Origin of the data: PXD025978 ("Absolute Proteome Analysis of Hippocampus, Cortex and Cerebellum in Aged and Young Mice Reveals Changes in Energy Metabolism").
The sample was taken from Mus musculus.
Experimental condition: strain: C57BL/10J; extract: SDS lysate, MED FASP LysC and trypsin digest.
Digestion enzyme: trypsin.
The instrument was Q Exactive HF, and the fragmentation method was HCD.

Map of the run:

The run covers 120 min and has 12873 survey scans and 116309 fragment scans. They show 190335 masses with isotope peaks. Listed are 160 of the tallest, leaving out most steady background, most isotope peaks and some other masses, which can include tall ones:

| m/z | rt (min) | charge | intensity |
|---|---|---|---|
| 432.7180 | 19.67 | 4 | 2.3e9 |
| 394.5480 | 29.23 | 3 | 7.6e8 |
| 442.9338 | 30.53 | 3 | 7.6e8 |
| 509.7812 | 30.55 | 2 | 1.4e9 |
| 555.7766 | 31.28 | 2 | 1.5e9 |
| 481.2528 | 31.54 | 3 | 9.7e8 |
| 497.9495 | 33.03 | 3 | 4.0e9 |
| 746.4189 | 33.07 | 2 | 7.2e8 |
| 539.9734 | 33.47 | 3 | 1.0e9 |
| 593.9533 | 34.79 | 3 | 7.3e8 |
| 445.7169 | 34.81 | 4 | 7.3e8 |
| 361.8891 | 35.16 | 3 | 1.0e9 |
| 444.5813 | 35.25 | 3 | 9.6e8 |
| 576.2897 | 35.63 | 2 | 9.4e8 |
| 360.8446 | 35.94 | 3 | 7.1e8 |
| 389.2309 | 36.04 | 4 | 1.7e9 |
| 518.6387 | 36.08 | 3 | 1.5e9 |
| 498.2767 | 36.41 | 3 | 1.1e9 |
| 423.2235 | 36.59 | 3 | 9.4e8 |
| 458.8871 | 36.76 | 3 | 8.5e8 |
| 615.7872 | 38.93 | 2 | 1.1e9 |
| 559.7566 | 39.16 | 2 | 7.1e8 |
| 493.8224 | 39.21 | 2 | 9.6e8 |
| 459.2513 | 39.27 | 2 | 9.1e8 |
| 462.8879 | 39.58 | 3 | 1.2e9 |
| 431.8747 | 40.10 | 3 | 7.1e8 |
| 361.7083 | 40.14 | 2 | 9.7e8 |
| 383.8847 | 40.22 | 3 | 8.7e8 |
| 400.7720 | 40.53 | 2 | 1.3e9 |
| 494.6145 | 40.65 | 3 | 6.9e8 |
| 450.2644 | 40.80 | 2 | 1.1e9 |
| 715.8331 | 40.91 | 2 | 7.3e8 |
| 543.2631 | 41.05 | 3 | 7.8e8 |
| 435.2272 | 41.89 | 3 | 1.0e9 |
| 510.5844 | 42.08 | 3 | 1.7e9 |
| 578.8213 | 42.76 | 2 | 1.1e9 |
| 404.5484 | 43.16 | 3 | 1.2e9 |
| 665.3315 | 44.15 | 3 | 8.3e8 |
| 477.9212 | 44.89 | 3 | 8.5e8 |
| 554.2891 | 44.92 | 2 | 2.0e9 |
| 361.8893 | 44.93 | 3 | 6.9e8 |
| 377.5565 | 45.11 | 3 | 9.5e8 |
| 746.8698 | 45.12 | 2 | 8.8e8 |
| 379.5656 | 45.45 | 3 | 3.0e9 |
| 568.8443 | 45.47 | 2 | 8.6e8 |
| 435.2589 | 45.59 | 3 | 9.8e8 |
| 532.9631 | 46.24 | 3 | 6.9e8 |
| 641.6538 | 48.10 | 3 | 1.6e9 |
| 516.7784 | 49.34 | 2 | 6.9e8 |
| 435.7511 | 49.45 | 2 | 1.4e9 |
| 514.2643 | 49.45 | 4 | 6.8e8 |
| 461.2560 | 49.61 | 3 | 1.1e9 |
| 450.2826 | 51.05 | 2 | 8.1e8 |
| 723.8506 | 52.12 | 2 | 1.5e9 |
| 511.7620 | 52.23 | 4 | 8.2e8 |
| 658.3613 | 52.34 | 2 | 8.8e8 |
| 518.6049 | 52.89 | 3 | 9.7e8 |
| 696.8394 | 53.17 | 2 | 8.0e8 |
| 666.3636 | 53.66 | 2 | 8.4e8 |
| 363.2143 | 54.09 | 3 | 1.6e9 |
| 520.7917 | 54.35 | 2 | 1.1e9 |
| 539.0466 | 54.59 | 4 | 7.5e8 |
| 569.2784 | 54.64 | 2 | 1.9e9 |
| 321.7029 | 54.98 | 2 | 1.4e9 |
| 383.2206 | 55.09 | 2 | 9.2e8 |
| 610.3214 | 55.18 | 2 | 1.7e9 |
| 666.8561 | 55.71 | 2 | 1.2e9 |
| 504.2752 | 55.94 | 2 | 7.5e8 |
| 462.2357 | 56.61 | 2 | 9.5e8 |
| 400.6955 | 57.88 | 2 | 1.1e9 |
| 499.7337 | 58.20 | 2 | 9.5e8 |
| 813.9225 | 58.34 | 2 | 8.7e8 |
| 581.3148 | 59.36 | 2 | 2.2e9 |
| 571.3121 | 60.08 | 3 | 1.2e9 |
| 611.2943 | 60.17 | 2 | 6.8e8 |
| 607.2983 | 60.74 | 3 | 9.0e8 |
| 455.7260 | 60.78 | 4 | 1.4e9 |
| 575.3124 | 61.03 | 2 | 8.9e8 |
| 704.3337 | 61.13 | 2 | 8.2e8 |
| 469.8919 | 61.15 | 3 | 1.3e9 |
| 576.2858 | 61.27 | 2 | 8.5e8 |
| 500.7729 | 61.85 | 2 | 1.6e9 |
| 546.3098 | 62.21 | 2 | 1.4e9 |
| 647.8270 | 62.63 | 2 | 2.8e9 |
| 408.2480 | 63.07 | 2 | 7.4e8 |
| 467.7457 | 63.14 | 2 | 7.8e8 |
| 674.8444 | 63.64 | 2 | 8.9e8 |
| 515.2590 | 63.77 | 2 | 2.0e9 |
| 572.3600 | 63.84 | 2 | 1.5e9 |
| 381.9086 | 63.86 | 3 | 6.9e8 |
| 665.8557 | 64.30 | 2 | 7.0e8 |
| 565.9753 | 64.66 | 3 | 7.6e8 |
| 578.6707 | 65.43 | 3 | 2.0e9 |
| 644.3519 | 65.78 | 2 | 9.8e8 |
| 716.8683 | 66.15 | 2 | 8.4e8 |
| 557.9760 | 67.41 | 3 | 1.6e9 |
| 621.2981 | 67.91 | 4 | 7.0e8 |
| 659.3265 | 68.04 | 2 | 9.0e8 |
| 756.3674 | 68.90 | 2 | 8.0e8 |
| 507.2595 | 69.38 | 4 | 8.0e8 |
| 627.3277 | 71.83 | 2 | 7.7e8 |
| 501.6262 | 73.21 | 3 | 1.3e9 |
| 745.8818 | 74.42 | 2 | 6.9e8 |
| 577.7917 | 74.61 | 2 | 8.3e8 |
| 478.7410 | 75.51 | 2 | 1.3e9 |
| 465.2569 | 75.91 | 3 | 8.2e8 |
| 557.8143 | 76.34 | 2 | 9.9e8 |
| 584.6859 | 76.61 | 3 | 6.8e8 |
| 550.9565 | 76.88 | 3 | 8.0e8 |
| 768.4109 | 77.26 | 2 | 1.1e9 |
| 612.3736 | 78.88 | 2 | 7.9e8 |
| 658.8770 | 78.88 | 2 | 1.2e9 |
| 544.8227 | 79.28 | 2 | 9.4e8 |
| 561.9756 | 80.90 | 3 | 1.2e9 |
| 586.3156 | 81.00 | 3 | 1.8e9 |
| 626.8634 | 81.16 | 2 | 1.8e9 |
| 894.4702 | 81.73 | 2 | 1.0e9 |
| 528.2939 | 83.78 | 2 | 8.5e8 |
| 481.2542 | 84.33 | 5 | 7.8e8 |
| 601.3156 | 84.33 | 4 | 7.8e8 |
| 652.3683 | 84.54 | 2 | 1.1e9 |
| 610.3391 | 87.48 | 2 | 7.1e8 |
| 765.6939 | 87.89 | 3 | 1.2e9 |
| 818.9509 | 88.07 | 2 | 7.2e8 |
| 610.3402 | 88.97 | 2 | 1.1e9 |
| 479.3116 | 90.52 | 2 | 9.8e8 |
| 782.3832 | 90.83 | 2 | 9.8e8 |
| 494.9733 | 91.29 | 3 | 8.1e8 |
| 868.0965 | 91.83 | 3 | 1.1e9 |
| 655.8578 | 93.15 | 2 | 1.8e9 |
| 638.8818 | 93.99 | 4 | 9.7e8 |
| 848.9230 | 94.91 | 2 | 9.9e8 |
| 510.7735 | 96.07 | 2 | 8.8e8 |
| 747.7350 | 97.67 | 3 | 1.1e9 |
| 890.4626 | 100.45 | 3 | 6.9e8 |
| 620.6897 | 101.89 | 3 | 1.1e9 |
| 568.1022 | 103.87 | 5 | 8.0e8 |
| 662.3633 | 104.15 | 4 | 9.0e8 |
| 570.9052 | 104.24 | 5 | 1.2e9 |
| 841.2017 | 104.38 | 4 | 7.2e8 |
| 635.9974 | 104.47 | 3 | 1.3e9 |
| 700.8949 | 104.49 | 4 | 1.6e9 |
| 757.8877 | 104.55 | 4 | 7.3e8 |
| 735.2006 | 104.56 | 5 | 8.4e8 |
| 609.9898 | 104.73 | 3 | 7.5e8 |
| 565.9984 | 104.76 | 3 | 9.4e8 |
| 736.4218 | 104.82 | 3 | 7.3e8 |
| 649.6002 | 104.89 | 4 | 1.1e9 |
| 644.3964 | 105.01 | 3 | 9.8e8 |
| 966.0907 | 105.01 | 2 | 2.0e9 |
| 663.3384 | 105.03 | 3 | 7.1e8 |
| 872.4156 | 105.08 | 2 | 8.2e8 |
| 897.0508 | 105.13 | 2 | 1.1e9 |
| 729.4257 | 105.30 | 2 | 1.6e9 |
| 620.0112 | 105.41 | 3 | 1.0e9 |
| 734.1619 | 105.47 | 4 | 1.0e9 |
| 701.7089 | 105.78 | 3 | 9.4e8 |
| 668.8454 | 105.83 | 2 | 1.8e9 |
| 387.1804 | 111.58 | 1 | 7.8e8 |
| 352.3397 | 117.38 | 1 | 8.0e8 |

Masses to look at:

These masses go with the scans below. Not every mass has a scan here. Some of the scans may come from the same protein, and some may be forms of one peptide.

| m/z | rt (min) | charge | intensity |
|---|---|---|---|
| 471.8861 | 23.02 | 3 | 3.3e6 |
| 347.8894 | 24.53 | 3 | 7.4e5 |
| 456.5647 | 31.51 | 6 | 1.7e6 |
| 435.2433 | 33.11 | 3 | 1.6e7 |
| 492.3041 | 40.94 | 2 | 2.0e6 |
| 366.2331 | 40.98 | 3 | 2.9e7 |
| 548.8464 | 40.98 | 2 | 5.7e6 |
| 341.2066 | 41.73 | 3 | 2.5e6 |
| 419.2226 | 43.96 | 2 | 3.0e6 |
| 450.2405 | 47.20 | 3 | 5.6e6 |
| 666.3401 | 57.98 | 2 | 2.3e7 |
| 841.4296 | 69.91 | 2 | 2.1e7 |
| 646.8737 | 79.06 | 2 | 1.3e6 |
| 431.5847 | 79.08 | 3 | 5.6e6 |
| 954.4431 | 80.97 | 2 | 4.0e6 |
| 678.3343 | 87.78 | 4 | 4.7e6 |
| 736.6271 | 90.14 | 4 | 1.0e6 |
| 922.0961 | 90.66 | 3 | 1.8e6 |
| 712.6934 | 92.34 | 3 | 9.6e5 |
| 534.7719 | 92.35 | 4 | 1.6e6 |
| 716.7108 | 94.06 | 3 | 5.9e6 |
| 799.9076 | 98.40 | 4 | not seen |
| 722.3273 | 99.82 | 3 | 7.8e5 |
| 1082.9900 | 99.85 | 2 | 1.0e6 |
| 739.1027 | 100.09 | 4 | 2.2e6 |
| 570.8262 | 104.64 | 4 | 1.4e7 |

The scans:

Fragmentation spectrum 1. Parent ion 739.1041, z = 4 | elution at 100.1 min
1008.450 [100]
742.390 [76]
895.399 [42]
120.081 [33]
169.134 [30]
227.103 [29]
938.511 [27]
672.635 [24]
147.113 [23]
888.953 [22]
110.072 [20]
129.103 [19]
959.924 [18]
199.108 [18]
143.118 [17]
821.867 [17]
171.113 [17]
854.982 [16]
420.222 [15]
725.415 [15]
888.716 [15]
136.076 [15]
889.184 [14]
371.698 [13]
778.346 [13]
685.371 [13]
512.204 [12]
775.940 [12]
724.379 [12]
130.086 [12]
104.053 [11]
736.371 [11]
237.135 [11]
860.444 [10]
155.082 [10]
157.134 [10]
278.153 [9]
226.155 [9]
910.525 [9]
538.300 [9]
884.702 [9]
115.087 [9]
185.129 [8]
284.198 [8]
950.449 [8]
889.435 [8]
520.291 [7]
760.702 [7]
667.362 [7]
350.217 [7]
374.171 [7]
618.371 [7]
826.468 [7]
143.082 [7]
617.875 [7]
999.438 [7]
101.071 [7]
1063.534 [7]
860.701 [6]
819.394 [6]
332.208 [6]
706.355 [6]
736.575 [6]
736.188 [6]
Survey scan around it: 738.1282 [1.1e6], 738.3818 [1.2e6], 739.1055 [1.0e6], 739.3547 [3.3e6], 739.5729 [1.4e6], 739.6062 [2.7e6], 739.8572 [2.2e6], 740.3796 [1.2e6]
Identified fragments: y1 147.11 | y2 278.15 | y4 512.20 | y14 2+ 778.35 | y15 2+ 821.87 | y16 2+ 895.40 | y17 2+ 959.92 | y18 2+ 1008.45 | y18 3+ 672.64 | b2 237.14 | b3 350.22 | b5 538.30 | b6 685.37 | b7 742.39 | b7 2+ 371.70 | b8 2+ 420.22 | b9 938.51 | y1-H2O 129.10 | y1-NH3 130.09 | y18-H2O 2+ 999.44 | b3-H2O 332.21 | b5-H2O 520.29 | b6-H2O 667.36 | b7-H2O 724.38 | internal-GP 155.08 | internal-PE-CO 199.11 | internal-PE 227.10 | internal-PEF 374.17 | immonium M 104.05 | immonium H 110.07 | immonium F 120.08
Candidate: HVLSTFGPVPEFSGATVERVSEDMCMK
Assignment confidence: 0.99
Other contenders: none close
Protein: Lambda-crystallin homolog (Cryl1, Q99KP3)

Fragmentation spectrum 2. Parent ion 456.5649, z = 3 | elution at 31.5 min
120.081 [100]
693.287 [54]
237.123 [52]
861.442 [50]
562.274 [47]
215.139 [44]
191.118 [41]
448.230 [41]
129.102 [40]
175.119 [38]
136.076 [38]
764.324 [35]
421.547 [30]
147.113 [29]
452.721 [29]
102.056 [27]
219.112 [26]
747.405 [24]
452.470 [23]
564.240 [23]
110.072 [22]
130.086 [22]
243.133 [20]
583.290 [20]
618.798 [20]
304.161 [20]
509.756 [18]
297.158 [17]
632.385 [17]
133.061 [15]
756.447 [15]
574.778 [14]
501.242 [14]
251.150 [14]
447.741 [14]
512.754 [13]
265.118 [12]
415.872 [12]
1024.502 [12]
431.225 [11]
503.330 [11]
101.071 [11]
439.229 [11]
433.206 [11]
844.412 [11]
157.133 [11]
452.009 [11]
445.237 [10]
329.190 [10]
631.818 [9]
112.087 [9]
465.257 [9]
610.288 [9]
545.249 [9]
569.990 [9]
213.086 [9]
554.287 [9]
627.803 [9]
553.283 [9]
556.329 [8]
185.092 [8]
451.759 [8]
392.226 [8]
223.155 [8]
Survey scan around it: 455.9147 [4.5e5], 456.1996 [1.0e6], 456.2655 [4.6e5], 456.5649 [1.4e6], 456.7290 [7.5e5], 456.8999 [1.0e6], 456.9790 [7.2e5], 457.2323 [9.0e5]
Identified fragments: y1 147.11 | y4 503.33 | y6 747.41 | y7 861.44 | y7 2+ 431.23 | y8 1024.50 | y8 2+ 512.75 | y10 2+ 627.80 | b2 243.13 | y1-H2O 129.10 | y1-NH3 130.09 | y7-NH3 844.41 | y10-H2O 2+ 618.80 | a2 215.14 | immonium E 102.06 | immonium R-NH3 112.09 | immonium Y 136.08
Candidate: LETYNDESRIK
Assignment confidence: 0.99
Other contenders: none close
Protein: Replication protein A 70 kDa DNA-binding subunit (Rpa1, Q8VEE4)

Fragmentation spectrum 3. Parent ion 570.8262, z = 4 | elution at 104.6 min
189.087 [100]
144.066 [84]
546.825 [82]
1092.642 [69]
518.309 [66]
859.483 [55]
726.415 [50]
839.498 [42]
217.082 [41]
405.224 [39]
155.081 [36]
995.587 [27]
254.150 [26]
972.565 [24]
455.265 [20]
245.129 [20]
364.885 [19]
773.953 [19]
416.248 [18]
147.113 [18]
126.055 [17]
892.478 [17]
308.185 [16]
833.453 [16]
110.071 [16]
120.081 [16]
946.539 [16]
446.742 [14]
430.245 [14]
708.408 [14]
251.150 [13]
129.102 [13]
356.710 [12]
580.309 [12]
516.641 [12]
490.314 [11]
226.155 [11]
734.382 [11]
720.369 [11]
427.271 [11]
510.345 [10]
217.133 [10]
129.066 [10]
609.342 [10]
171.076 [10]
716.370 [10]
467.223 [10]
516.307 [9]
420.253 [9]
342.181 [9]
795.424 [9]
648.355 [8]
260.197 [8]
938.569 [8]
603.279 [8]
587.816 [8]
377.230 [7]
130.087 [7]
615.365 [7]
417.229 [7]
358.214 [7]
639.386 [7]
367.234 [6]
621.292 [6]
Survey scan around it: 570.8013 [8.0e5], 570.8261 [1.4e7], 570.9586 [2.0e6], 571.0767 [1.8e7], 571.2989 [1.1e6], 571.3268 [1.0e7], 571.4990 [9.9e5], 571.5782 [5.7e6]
Identified fragments: y1 147.11 | y2 260.20 | y4 510.35 | y5 639.39 | y6 726.42 | y7 839.50 | y7 2+ 420.25 | y8 938.57 | y9 995.59 | y10 1092.64 | y10 2+ 546.83 | y10 3+ 364.89 | y14 2+ 773.95 | y14 3+ 516.31 | b2 217.08 | b7 734.38 | y1-H2O 129.10 | y1-NH3 130.09 | y6-H2O 708.41 | b7-H2O 716.37 | a2 189.09 | internal-PG 155.08 | internal-PF-CO 217.13 | internal-PF 245.13 | internal-HI 251.15 | internal-PGV 254.15 | internal-PPF 342.18 | internal-PFI 358.21 | internal-IPGV 367.23 | internal-PAVH 405.22 | internal-IPPF 455.27 | internal-ISEH 467.22 | internal-PAVHI 518.31 | internal-PPFIPG 609.34 | internal-PAVHIP 615.37 | immonium H 110.07 | immonium F 120.08 | y14 3+ isotope 516.64
Candidate: DTPAVHIPPFIPGVISEHLIK
Assignment confidence: 0.99
Other contenders: none close
Protein: Protein phosphatase 1 regulatory subunit 17 (Ppp1r17, Q9Z2E4)

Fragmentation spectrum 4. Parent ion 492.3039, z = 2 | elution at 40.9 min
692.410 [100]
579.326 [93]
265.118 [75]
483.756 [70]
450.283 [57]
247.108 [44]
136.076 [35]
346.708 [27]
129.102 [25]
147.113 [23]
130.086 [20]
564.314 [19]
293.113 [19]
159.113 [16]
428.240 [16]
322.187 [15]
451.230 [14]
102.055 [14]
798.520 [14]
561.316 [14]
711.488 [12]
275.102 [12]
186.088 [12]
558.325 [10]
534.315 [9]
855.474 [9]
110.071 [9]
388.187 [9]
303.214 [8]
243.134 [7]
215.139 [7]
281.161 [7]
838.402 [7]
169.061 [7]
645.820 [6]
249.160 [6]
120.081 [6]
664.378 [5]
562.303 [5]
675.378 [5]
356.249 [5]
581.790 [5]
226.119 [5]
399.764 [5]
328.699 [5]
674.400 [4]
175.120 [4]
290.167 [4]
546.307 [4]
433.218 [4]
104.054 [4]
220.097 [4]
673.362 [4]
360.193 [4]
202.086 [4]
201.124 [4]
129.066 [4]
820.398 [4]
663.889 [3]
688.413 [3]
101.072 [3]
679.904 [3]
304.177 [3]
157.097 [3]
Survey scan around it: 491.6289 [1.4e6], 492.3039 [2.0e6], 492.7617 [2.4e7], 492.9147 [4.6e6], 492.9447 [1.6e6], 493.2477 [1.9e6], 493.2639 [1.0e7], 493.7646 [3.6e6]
Identified fragments: y1 147.11 | y6 711.49 | y6 2+ 356.25 | y7 798.52 | y7 2+ 399.76 | b2 186.09 | y1-H2O 129.10 | y1-NH3 130.09 | b2-NH3 169.06 | b5-H2O 451.23 | immonium Q 101.07
Candidate: GQSPVRVLK
Assignment confidence: 0.35
Other contenders: none close
Protein: Lambda-crystallin homolog (Cryl1, Q99KP3), if the peptide is right

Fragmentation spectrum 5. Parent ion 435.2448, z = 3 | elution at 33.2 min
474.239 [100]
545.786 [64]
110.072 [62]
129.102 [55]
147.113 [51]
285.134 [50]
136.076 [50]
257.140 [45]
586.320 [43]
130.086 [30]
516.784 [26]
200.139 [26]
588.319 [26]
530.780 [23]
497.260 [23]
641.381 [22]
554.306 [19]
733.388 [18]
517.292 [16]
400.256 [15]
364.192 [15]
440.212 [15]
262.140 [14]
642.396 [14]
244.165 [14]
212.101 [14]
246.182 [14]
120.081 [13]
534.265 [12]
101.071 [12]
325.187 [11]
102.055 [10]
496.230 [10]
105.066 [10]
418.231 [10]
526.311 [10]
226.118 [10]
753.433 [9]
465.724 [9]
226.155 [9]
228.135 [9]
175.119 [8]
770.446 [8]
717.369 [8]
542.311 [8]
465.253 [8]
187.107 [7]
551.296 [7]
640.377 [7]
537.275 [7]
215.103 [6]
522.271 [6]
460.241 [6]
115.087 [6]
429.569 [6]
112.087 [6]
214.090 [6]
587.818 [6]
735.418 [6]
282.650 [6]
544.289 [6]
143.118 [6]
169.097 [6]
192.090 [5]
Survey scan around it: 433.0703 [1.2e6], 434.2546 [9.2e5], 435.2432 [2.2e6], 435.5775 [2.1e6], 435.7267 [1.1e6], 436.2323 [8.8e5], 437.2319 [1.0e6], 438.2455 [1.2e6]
Identified fragments: y1 147.11 | y2 244.17 | y5 642.40 | y6 770.45 | b4 534.27 | b7 2+ 474.24 | b8 2+ 530.78 | y1-H2O 129.10 | y1-NH3 130.09 | y2-H2O 226.16 | y6-NH3 753.43 | b7-NH3 2+ 465.72 | b8-NH3 2+ 522.27 | prec-NH3 3+ 429.57 | immonium Q 101.07 | immonium E 102.06 | immonium R-NH3 112.09 | immonium Y 136.08
Candidate: RYDVQERIPK
Assignment confidence: 0.99
Other contenders: none close
Protein: Protein phosphatase 1 regulatory subunit 17 (Ppp1r17, Q9Z2E4)

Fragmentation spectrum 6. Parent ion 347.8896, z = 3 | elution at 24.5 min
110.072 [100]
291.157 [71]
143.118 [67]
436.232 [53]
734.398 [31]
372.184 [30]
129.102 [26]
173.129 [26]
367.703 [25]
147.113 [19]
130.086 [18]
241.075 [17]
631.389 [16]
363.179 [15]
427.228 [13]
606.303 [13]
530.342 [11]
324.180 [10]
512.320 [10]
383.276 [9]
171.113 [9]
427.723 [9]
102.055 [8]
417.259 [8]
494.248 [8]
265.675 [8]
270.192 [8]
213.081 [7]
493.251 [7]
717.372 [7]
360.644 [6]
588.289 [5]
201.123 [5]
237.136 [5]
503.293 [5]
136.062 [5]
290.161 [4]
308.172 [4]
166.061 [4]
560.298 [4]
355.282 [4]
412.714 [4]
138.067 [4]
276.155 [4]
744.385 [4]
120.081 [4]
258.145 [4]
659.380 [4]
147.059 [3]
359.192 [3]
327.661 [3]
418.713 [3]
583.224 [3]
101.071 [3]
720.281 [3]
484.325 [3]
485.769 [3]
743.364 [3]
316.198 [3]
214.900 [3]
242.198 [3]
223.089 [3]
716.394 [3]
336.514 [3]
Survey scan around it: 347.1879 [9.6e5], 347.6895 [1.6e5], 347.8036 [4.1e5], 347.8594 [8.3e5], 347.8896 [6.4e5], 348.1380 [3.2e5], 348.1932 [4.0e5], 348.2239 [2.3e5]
Identified fragments: y1 147.11 | y3 417.26 | y4 530.34 | y4 2+ 265.68 | y5 659.38 | b2 270.19 | b3 383.28 | b4 512.32 | y1-H2O 129.10 | y1-NH3 130.09 | a2 242.20 | a3 355.28 | a4 484.33 | immonium E 102.06
Candidate: RILELNRK
Assignment confidence: 0.90
Other contenders: none close
Protein: Superkiller complex protein 3 (Skic3, F8VPK0)

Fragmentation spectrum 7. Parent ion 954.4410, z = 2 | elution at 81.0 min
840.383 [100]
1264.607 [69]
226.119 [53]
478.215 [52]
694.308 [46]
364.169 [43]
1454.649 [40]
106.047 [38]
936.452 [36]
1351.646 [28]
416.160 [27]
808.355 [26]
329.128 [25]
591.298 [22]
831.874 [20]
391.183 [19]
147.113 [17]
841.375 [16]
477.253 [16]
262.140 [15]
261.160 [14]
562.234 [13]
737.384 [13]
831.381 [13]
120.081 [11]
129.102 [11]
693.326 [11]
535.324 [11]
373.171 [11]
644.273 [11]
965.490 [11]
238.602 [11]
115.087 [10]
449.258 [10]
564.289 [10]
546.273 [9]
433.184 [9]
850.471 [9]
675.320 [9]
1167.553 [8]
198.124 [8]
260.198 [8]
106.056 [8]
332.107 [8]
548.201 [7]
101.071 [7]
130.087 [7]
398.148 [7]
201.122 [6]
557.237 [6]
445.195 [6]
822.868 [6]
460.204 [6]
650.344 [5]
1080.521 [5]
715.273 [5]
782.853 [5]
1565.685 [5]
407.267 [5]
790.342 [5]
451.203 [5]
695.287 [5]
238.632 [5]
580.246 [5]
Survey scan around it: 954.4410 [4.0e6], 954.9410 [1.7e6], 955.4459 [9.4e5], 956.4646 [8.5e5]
Identified fragments: y1 147.11 | y2 260.20 | y3 407.27 | y4 535.32 | y5 650.34 | y6 737.38 | y7 850.47 | y8 965.49 | y9 1080.52 | y10 1167.55 | y11 1264.61 | y12 1351.65 | y13 1454.65 | y15 2+ 840.38 | b5 557.24 | b6 644.27 | y1-H2O 129.10 | y1-NH3 130.09 | y14-NH3 1565.69 | y14-H2O 2+ 782.85 | y15-H2O 2+ 831.38 | y15-NH3 2+ 831.87 | a2 201.12 | internal-PQC 329.13 | internal-PQCS 416.16 | immonium Q 101.07 | immonium F 120.08
Candidate: LDPQCSPSDDLSDQFIK
Assignment confidence: 0.99
Other contenders: none close
Protein: Protein phosphatase 1 regulatory subunit 17 (Ppp1r17, Q9Z2E4)

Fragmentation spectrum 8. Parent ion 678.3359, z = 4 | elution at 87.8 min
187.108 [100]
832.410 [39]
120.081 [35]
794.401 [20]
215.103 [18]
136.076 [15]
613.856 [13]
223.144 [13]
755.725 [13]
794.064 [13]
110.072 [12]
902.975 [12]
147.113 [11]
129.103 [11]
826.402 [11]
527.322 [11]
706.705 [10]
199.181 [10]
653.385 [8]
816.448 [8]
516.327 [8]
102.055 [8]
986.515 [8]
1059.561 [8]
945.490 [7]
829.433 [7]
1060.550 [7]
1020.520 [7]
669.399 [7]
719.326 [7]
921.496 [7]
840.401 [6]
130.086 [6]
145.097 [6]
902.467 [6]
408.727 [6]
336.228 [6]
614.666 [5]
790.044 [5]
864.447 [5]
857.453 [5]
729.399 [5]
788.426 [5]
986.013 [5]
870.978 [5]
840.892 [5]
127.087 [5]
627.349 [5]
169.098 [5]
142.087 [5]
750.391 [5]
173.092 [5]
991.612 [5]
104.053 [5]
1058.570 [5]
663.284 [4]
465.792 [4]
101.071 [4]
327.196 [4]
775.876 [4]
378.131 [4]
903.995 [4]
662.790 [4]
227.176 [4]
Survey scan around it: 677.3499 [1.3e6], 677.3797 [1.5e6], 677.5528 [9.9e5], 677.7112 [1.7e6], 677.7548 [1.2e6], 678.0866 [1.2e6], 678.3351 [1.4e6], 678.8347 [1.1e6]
Identified fragments: y1 147.11 | y4 516.33 | y5 653.39 | y5 2+ 327.20 | y6 816.45 | y6 2+ 408.73 | y7 945.49 | y8 1058.57 | y14 2+ 921.50 | y14 3+ 614.67 | y15 2+ 986.01 | y16 2+ 1059.56 | y16 3+ 706.71 | y17 3+ 755.73 | y18 3+ 794.06 | y19 3+ 832.41 | b2 215.10 | y1-H2O 129.10 | y1-NH3 130.09 | a2 187.11 | internal-LL-CO 199.18 | internal-LL 227.18 | internal-DDF 378.13 | immonium E 102.06 | immonium H 110.07 | immonium F 120.08 | immonium Y 136.08 | y18 3+ isotope 794.40 | y15 2+ isotope 986.52
Candidate: DVDDFFEHERTFLLEYHNRVK picked at isotope +1
Assignment confidence: 0.99
Other contenders: none close
Protein: Sorting nexin-6 (Snx6, Q6P8X1)

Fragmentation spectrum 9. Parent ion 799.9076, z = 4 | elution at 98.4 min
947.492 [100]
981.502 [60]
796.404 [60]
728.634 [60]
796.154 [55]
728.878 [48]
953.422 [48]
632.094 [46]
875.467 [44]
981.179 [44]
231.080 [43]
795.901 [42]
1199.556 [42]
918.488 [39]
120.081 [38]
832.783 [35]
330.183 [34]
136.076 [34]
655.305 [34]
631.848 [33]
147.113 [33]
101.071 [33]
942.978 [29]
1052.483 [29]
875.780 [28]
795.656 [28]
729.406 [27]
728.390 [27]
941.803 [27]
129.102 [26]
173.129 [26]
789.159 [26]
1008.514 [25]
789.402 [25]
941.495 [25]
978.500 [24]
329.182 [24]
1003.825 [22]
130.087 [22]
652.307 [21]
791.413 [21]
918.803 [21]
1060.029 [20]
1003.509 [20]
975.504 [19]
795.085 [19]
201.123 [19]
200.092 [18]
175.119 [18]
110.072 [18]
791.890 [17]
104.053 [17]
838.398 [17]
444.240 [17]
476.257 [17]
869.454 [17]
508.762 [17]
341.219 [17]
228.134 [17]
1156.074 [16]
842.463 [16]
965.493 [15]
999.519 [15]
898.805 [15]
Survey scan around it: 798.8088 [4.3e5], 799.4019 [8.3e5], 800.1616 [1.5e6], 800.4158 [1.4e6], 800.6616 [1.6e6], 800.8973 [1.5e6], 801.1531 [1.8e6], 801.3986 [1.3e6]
Identified fragments: no assignments
Candidate: none found

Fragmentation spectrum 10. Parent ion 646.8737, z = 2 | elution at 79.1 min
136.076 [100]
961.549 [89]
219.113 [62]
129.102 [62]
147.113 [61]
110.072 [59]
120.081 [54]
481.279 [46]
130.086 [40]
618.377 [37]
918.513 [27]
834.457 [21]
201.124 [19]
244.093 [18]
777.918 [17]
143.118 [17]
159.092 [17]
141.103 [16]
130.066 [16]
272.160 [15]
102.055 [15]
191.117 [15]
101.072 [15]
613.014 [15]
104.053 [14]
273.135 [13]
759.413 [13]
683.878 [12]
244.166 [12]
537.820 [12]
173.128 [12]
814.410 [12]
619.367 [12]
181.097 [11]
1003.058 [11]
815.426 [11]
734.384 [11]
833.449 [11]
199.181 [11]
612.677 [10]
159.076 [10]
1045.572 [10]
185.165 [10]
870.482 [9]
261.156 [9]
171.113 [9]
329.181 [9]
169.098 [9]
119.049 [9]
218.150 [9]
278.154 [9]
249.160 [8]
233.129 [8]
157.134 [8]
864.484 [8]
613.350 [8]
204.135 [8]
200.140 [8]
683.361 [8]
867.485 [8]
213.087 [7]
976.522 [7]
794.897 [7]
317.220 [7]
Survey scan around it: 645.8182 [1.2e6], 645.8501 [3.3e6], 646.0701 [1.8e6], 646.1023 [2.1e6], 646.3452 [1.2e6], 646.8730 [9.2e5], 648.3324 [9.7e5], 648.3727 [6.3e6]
Identified fragments: y1 147.11 | y2 218.15 | y3 317.22 | y8 961.55 | y8 2+ 481.28 | y9 2+ 537.82 | b2 219.11 | b8 976.52 | y1-H2O 129.10 | y1-NH3 130.09 | y2-H2O 200.14 | y2-NH3 201.12 | a2 191.12 | internal-VA-CO 143.12 | internal-VA 171.11 | immonium F 120.08 | immonium Y 136.08
Candidate: FALPYIRDVAK
Assignment confidence: 0.99
Other contenders: none close
Protein: Uroporphyrinogen decarboxylase (Urod, P70697)

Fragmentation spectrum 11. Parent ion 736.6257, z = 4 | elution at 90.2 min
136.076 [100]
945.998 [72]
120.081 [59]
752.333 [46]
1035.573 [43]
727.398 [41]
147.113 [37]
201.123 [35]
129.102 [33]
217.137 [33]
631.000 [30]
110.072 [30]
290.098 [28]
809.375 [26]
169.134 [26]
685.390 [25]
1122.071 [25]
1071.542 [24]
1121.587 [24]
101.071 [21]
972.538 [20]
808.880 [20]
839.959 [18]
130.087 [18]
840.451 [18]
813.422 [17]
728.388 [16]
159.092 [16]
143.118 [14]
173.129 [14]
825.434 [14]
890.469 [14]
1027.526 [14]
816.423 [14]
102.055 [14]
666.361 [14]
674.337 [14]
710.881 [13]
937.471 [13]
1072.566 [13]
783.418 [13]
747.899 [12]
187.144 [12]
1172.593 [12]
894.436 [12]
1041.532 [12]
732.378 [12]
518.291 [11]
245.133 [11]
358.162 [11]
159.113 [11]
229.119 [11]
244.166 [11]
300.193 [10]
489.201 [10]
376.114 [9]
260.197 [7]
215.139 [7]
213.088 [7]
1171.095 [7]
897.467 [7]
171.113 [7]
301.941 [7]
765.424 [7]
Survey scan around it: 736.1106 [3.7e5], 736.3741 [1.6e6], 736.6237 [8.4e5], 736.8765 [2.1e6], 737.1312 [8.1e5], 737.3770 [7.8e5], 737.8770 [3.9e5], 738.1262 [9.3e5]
Identified fragments: y1 147.11 | y13 2+ 747.90 | y14 2+ 783.42 | y15 2+ 839.96 | y16 2+ 897.47 | y17 2+ 946.00 | y17 3+ 631.00 | y18 2+ 1027.53 | y20 2+ 1121.59 | y21 2+ 1171.10 | b2 245.13 | b4 489.20 | y1-H2O 129.10 | y1-NH3 130.09 | y17-NH3 2+ 937.47 | a2 217.14 | internal-EDL 358.16 | immonium E 102.06 | immonium H 110.07 | immonium F 120.08 | immonium Y 136.08
Candidate: IMEDLVTSYPDLAEAHALEGRVHFTK picked at isotope +1
Assignment confidence: 0.90
Other contenders: none close
Protein: Superkiller complex protein 3 (Skic3, F8VPK0)

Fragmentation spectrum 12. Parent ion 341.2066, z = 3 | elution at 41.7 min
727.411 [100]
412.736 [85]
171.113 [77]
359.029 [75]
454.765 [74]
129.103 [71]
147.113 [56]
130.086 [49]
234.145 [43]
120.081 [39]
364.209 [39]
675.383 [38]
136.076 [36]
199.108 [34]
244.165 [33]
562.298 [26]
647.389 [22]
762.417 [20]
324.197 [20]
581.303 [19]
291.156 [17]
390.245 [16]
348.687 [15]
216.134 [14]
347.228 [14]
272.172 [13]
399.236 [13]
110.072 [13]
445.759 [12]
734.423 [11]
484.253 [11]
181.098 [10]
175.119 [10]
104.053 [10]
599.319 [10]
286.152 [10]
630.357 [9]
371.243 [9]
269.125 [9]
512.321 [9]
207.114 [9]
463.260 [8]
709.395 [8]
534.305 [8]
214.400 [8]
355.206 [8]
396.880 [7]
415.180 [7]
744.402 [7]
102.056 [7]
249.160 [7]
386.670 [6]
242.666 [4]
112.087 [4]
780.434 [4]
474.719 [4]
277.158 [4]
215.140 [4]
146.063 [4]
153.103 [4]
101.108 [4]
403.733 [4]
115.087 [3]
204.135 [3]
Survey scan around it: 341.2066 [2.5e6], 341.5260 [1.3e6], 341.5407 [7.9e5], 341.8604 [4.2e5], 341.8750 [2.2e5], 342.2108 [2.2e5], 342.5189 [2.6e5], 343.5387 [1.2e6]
Identified fragments: y1 147.11 | y2 234.15 | y3 347.23 | y6 2+ 390.25 | y7 2+ 454.77 | b3 399.24 | b4 512.32 | b5 675.38 | y1-H2O 129.10 | y1-NH3 130.09 | y2-H2O 216.13 | y7-H2O 2+ 445.76 | a2 215.14 | a3 371.24 | a5 647.39 | internal-ERLY 562.30 | immonium K 101.11 | immonium E 102.06 | immonium R-NH3 112.09 | immonium Y 136.08
Candidate: LERLYLSK
Assignment confidence: 0.99
Other contenders: none close
Protein: Decorin (Dcn, P28654)

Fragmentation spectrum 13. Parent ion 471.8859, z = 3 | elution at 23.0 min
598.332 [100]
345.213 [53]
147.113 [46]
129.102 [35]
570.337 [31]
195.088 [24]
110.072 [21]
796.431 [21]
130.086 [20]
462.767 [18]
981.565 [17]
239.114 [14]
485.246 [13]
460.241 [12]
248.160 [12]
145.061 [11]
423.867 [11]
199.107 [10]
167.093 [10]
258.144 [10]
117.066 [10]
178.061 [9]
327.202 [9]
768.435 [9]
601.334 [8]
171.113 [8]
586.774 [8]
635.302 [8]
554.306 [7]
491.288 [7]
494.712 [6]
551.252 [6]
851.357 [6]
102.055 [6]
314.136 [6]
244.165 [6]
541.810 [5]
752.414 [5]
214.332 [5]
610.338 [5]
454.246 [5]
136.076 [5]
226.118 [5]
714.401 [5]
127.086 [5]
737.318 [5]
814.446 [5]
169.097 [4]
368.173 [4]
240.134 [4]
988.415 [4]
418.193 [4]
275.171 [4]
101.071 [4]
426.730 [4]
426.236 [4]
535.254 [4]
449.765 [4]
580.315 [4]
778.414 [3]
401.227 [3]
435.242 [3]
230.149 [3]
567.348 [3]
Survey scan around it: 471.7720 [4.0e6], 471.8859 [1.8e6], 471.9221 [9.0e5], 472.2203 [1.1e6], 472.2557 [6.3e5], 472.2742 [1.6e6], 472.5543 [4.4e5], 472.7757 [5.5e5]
Identified fragments: y1 147.11 | y2 275.17 | y4 535.25 | y6 737.32 | y7 851.36 | y8 988.42 | y8 2+ 494.71 | y9 2+ 551.25 | y10 2+ 586.77 | y11 2+ 635.30 | y11 3+ 423.87 | b2 145.06 | b5 426.24 | y1-H2O 129.10 | y1-NH3 130.09 | y2-NH3 258.14 | a2 117.07 | internal-GPA 226.12 | immonium Q 101.07 | immonium E 102.06 | immonium H 110.07
Candidate: SGPALHNSDMEQK
Assignment confidence: 0.99
Other contenders: none close
Protein: Protein phosphatase 1 regulatory subunit 17 (Ppp1r17, Q9Z2E4)

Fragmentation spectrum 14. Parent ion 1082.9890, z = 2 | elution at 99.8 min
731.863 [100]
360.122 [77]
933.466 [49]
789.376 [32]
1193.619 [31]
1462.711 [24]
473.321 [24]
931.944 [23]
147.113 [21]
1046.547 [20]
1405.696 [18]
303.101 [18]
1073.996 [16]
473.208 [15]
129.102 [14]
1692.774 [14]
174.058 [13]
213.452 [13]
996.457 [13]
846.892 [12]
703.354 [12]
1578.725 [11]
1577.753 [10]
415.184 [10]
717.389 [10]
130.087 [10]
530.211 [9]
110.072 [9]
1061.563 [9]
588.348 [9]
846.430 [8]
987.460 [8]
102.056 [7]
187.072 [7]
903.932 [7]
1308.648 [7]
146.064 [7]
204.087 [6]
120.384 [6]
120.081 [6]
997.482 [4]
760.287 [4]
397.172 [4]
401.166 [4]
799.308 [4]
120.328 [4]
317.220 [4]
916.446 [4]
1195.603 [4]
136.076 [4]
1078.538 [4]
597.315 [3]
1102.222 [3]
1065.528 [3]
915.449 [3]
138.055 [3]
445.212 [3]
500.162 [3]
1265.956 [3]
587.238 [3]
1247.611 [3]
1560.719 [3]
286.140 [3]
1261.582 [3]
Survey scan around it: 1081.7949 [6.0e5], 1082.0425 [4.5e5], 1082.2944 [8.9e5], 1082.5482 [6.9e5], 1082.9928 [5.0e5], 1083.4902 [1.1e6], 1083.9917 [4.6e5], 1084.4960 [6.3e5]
Identified fragments: y1 147.11 | y3 317.22 | y4 473.32 | y5 588.35 | y6 717.39 | y7 846.43 | y8 933.47 | y9 1046.55 | y10 1193.62 | y10 2+ 597.32 | y11 1308.65 | y12 1405.70 | y12 2+ 703.35 | y13 1462.71 | y13 2+ 731.86 | y14 1577.75 | y14 2+ 789.38 | y15 1692.77 | y15 2+ 846.89 | y17 2+ 931.94 | y18 2+ 996.46 | b1 174.06 | b2 303.10 | b3 360.12 | b4 473.21 | b7 760.29 | y1-H2O 129.10 | y1-NH3 130.09 | y8-H2O 915.45 | y8-NH3 916.45 | y14-NH3 1560.72 | y18-H2O 2+ 987.46 | a1 146.06 | a4 445.21 | prec-H2O 2+ 1074.00 | internal-EG 187.07 | internal-GLD 286.14 | internal-GLDD 401.17 | internal-EGLD 415.18 | immonium E 102.06 | immonium F 120.08
Candidate: [Acetyl]-MEGLDDGPDFLSEEDRGLK
Assignment confidence: 0.99
Other contenders: none close
Protein: Sorting nexin-6 (Snx6, Q6P8X1)

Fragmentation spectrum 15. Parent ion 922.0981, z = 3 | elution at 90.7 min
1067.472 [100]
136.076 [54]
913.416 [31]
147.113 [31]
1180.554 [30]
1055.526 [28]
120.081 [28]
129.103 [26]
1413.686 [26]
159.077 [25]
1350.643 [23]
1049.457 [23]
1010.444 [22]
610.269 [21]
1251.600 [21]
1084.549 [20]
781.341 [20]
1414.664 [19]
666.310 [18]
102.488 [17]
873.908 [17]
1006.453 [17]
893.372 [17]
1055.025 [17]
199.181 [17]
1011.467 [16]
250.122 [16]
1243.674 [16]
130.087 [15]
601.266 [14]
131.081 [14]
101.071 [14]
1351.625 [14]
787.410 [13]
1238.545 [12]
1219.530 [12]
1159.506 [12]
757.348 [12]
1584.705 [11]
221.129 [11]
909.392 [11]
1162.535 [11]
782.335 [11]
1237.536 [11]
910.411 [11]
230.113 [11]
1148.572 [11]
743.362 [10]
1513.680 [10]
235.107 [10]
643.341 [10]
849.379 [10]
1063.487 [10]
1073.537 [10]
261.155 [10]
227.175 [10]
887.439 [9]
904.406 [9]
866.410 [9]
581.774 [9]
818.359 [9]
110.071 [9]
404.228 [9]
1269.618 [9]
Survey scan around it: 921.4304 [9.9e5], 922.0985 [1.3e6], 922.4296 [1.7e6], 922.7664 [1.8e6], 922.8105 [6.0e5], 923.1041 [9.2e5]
Identified fragments: y1 147.11 | y2 250.12 | y6 666.31 | y7 781.34 | y8 909.39 | y9 1010.44 | y10 1067.47 | y11 1180.55 | y12 1251.60 | y13 1414.66 | b2 159.08 | b3 230.11 | b8 893.37 | b9 1006.45 | b10 1063.49 | b12 1237.54 | b13 1350.64 | b14 1513.68 | b14 2+ 757.35 | b15 1584.71 | y1-H2O 129.10 | y1-NH3 130.09 | y10-H2O 1049.46 | y11-H2O 1162.54 | y11-H2O 2+ 581.77 | b12-H2O 1219.53 | b12-H2O 2+ 610.27 | a2 131.08 | internal-YA 235.11 | immonium Q 101.07 | immonium Y 136.08 | b12 isotope 1238.55
Candidate: SAADDYNRIGSSLYALGTQDSTDICK
Assignment confidence: 0.99
Other contenders: none close
Protein: Sorting nexin-6 (Snx6, Q6P8X1)

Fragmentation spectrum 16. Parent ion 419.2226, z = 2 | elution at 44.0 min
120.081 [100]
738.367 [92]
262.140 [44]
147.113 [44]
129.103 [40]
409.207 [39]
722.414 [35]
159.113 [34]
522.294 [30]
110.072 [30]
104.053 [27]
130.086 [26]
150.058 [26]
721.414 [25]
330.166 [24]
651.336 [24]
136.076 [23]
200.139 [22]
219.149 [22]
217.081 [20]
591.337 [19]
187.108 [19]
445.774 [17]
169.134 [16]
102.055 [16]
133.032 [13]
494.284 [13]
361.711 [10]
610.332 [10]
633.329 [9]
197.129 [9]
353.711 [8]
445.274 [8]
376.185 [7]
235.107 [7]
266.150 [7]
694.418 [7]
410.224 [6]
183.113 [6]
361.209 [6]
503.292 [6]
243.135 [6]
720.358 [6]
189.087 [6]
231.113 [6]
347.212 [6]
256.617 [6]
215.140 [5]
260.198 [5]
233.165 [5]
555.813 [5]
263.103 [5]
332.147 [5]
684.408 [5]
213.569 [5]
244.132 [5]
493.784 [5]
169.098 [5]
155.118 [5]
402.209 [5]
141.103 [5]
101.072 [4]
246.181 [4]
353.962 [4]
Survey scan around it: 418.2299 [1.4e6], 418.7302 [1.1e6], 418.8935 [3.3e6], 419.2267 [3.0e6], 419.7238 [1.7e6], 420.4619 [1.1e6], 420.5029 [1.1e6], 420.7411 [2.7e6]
Identified fragments: y1 147.11 | y2 262.14 | y3 409.21 | y4 522.29 | y5 651.34 | y6 738.37 | b2 187.11 | y1-H2O 129.10 | y1-NH3 130.09 | y2-H2O 244.13 | y5-H2O 633.33 | y6-H2O 720.36 | b2-H2O 169.10 | a2 159.11 | internal-SE-CO 189.09 | internal-EL-CO 215.14 | internal-SE 217.08 | internal-FD-CO 235.11 | internal-EL 243.14 | internal-FD 263.10 | internal-SEL 330.17 | internal-LFD 376.19 | immonium E 102.06 | immonium F 120.08
Candidate: VSELFDK
Assignment confidence: 0.95
Other contenders: none close
Protein: Sorting nexin-6 (Snx6, Q6P8X1)

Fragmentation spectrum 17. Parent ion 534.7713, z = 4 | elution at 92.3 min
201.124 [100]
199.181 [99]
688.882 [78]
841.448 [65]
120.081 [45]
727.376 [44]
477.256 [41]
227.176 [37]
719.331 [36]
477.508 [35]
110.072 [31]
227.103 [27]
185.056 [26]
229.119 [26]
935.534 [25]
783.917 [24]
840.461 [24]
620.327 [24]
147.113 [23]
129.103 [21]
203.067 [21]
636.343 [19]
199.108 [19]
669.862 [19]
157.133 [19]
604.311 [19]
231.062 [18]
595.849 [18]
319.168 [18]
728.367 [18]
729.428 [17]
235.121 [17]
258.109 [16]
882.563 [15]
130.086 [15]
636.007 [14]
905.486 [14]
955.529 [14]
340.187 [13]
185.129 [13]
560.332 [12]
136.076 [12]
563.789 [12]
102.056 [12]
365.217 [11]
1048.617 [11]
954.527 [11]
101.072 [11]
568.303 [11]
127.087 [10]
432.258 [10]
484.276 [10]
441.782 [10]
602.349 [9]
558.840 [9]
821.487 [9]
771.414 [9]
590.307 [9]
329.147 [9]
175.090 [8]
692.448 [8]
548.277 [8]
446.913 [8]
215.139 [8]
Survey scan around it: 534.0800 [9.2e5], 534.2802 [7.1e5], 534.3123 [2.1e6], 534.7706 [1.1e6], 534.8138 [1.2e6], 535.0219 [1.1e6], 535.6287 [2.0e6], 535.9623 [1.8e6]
Identified fragments: y1 147.11 | y10 2+ 563.79 | y11 2+ 620.33 | y12 2+ 669.86 | y12 3+ 446.91 | y13 2+ 727.38 | y14 2+ 783.92 | y15 2+ 840.46 | y17 3+ 636.01 | y17 4+ 477.26 | b2 231.06 | y1-H2O 129.10 | y1-NH3 130.09 | a2 203.07 | immonium E 102.06 | immonium H 110.07 | y17 4+ isotope 477.51 | y17 3+ isotope 636.34
Candidate: DDPELIDVLVRNAETHGDK
Assignment confidence: 0.90
Other contenders: none close
Protein: Superkiller complex protein 3 (Skic3, F8VPK0)
Likely interfering peptide: DLGEAALNEYLRIK, charge 3, m/z 535.63; its peaks: b2 229.12 | y5 692.45 | y6 821.49 | y7 935.53 | y8 1048.62

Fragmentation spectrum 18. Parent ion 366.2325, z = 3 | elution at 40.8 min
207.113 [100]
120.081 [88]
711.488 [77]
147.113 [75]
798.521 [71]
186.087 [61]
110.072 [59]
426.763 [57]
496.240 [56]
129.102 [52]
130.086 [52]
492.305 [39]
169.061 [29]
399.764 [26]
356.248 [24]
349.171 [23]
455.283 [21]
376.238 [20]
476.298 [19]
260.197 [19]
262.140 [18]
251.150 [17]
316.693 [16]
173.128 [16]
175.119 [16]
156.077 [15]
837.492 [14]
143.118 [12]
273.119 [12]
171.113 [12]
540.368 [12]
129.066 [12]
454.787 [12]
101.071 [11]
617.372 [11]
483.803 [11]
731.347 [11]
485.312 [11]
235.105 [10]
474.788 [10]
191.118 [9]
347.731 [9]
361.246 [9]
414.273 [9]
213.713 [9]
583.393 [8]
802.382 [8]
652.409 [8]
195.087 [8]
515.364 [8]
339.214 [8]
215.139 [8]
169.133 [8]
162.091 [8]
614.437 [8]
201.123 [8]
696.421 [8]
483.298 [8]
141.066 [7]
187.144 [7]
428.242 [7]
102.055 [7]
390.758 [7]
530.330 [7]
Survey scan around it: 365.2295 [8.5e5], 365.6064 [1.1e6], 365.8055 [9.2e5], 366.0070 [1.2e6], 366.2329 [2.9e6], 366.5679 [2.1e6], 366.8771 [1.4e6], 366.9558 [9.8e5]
Identified fragments: y1 147.11 | y2 260.20 | y4 515.36 | y5 614.44 | y6 711.49 | y6 2+ 356.25 | y7 798.52 | y7 2+ 399.76 | y9 2+ 492.31 | b2 171.11 | b8 837.49 | y1-H2O 129.10 | y1-NH3 130.09 | y6-NH3 2+ 347.73 | y7-H2O 2+ 390.76 | y8-H2O 2+ 454.79 | y8-NH3 2+ 455.28 | y9-H2O 2+ 483.30 | a2 143.12 | internal-GQS 273.12 | immonium Q 101.07
Candidate: IGQSPVRVLK
Assignment confidence: 0.99
Other contenders: none close
Protein: Lambda-crystallin homolog (Cryl1, Q99KP3)

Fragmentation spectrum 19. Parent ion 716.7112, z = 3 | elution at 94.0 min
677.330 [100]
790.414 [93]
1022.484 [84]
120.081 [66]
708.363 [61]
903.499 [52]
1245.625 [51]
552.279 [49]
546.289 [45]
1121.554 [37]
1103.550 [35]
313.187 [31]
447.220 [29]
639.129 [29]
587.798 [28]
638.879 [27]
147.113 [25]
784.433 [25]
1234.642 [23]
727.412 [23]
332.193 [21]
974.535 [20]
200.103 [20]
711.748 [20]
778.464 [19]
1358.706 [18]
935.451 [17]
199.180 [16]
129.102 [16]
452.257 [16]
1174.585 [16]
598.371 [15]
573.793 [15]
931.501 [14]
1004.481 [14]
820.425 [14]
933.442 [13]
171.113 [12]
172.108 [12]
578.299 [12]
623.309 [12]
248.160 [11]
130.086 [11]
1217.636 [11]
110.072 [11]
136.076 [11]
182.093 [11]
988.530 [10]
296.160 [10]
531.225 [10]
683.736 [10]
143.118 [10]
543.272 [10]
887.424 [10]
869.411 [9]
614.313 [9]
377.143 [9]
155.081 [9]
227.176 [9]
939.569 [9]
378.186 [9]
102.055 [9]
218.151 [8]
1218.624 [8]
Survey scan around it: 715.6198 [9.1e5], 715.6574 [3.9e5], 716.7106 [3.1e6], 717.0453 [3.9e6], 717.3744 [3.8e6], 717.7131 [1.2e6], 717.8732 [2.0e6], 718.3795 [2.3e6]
Identified fragments: y1 147.11 | y2 218.15 | y3 332.19 | y4 447.22 | y5 546.29 | y6 677.33 | y7 790.41 | y8 903.50 | y8 2+ 452.26 | y9 974.54 | b2 171.11 | b6 598.37 | b7 727.41 | b8 784.43 | b9 931.50 | b10 988.53 | b11 1103.55 | b11 2+ 552.28 | b12 1174.59 | b12 2+ 587.80 | b13 1245.63 | b14 1358.71 | y1-H2O 129.10 | y1-NH3 130.09 | b11-H2O 2+ 543.27 | b13-H2O 2+ 614.31 | a2 143.12 | a13 1217.64 | internal-LI-CO 199.18 | internal-LI 227.18 | internal-GFGD 377.14 | immonium E 102.06 | immonium F 120.08
Candidate: VASRIAEGFGDAALIMVDNAK
Assignment confidence: 0.99
Other contenders: none close
Protein: ER membrane protein complex subunit 8 (Emc8, O70378)

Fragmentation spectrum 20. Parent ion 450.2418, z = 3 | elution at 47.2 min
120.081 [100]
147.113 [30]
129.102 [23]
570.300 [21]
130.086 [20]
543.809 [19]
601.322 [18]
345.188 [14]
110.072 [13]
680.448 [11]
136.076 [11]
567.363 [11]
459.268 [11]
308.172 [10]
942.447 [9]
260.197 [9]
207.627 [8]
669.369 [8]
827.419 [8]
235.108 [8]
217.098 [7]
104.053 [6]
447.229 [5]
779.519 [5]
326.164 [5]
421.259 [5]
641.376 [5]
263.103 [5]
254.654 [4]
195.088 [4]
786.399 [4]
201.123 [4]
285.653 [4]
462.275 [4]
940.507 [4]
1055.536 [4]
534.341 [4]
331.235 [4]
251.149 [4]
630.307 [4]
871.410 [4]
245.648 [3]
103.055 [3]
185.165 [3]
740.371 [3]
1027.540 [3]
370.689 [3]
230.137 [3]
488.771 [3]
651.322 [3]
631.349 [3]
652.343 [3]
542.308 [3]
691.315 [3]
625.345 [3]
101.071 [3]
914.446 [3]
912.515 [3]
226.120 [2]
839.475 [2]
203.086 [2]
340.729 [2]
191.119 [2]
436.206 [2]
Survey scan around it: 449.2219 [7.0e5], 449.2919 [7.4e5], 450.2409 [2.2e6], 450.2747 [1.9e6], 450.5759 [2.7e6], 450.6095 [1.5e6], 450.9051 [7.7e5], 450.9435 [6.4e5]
Identified fragments: y1 147.11 | y2 260.20 | y3 331.24 | y4 462.28 | y10 2+ 543.81 | y11 2+ 601.32 | b2 263.10 | b6 691.32 | y1-H2O 129.10 | y1-NH3 130.09 | y6-NH3 641.38 | a2 235.11 | internal-MA 203.09 | internal-QP 226.12 | immonium Q 101.07 | immonium M 104.05 | immonium F 120.08
Candidate: FDGSRQPVMAIK
Assignment confidence: 0.98
Other contenders: none close
Protein: Replication protein A 70 kDa DNA-binding subunit (Rpa1, Q8VEE4)

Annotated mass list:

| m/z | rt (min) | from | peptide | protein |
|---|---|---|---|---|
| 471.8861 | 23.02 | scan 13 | SGPALHNSDMEQK | Ppp1r17 |
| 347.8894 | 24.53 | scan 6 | RILELNRK | Skic3 |
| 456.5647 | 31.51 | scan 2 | LETYNDESRIK | Rpa1 |
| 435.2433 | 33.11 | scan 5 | RYDVQERIPK | Ppp1r17 |
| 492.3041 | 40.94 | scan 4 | GQSPVRVLK (only a guess) | Cryl1, if the peptide is right |
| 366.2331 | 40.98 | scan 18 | IGQSPVRVLK | Cryl1 |
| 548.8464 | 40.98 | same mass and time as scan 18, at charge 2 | IGQSPVRVLK | Cryl1 |
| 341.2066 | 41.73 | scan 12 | LERLYLSK | Dcn |
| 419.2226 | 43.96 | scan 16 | VSELFDK | Snx6 |
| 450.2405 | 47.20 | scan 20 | FDGSRQPVMAIK | Rpa1 |
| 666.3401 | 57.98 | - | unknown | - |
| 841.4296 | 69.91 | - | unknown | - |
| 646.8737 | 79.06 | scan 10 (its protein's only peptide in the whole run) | FALPYIRDVAK | Urod (rests on one peptide) |
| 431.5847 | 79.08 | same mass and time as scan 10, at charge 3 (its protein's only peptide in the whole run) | FALPYIRDVAK | Urod (rests on one peptide) |
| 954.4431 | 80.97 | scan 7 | LDPQCSPSDDLSDQFIK | Ppp1r17 |
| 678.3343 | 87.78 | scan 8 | DVDDFFEHERTFLLEYHNRVK picked at isotope +1 | Snx6 |
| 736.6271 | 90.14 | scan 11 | IMEDLVTSYPDLAEAHALEGRVHFTK picked at isotope +1 | Skic3 |
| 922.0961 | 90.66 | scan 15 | SAADDYNRIGSSLYALGTQDSTDICK | Snx6 |
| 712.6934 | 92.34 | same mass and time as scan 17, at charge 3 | DDPELIDVLVRNAETHGDK | Skic3 |
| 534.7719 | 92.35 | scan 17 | DDPELIDVLVRNAETHGDK | Skic3 |
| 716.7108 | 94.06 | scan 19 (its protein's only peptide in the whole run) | VASRIAEGFGDAALIMVDNAK | Emc8 (rests on one peptide) |
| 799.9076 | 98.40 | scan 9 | unknown | - |
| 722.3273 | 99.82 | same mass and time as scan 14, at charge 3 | [Acetyl]-MEGLDDGPDFLSEEDRGLK | Snx6 |
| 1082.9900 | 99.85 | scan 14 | [Acetyl]-MEGLDDGPDFLSEEDRGLK | Snx6 |
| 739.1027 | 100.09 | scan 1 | HVLSTFGPVPEFSGATVERVSEDMCMK | Cryl1 |
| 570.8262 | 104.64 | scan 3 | DTPAVHIPPFIPGVISEHLIK | Ppp1r17 |

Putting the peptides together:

- Scans 1 and 18: 2 peptides of Lambda-crystallin homolog (Cryl1, Q99KP3). These scans cover residues 179-188 and 261-287 of its 319 residues. Scan 4 may belong here too.
- Scans 2 and 20: 2 peptides of Replication protein A 70 kDa DNA-binding subunit (Rpa1, Q8VEE4). These scans cover residues 377-388 and 587-597 of its 623 residues.
- Scans 3, 5, 7 and 13: 4 peptides of Protein phosphatase 1 regulatory subunit 17 (Ppp1r17, Q9Z2E4). These scans cover residues 24-40, 71-101 and 104-116 of its 159 residues.
- Scans 6, 11 and 17: 3 peptides of Superkiller complex protein 3 (Skic3, F8VPK0). These scans cover residues 408-433 and 1533-1559 of its 1563 residues.
- Scans 8, 14, 15 and 16: 4 peptides of Sorting nexin-6 (Snx6, Q6P8X1). These scans cover residues 2-20, 205-225, 240-265 and 270-276 of its 406 residues.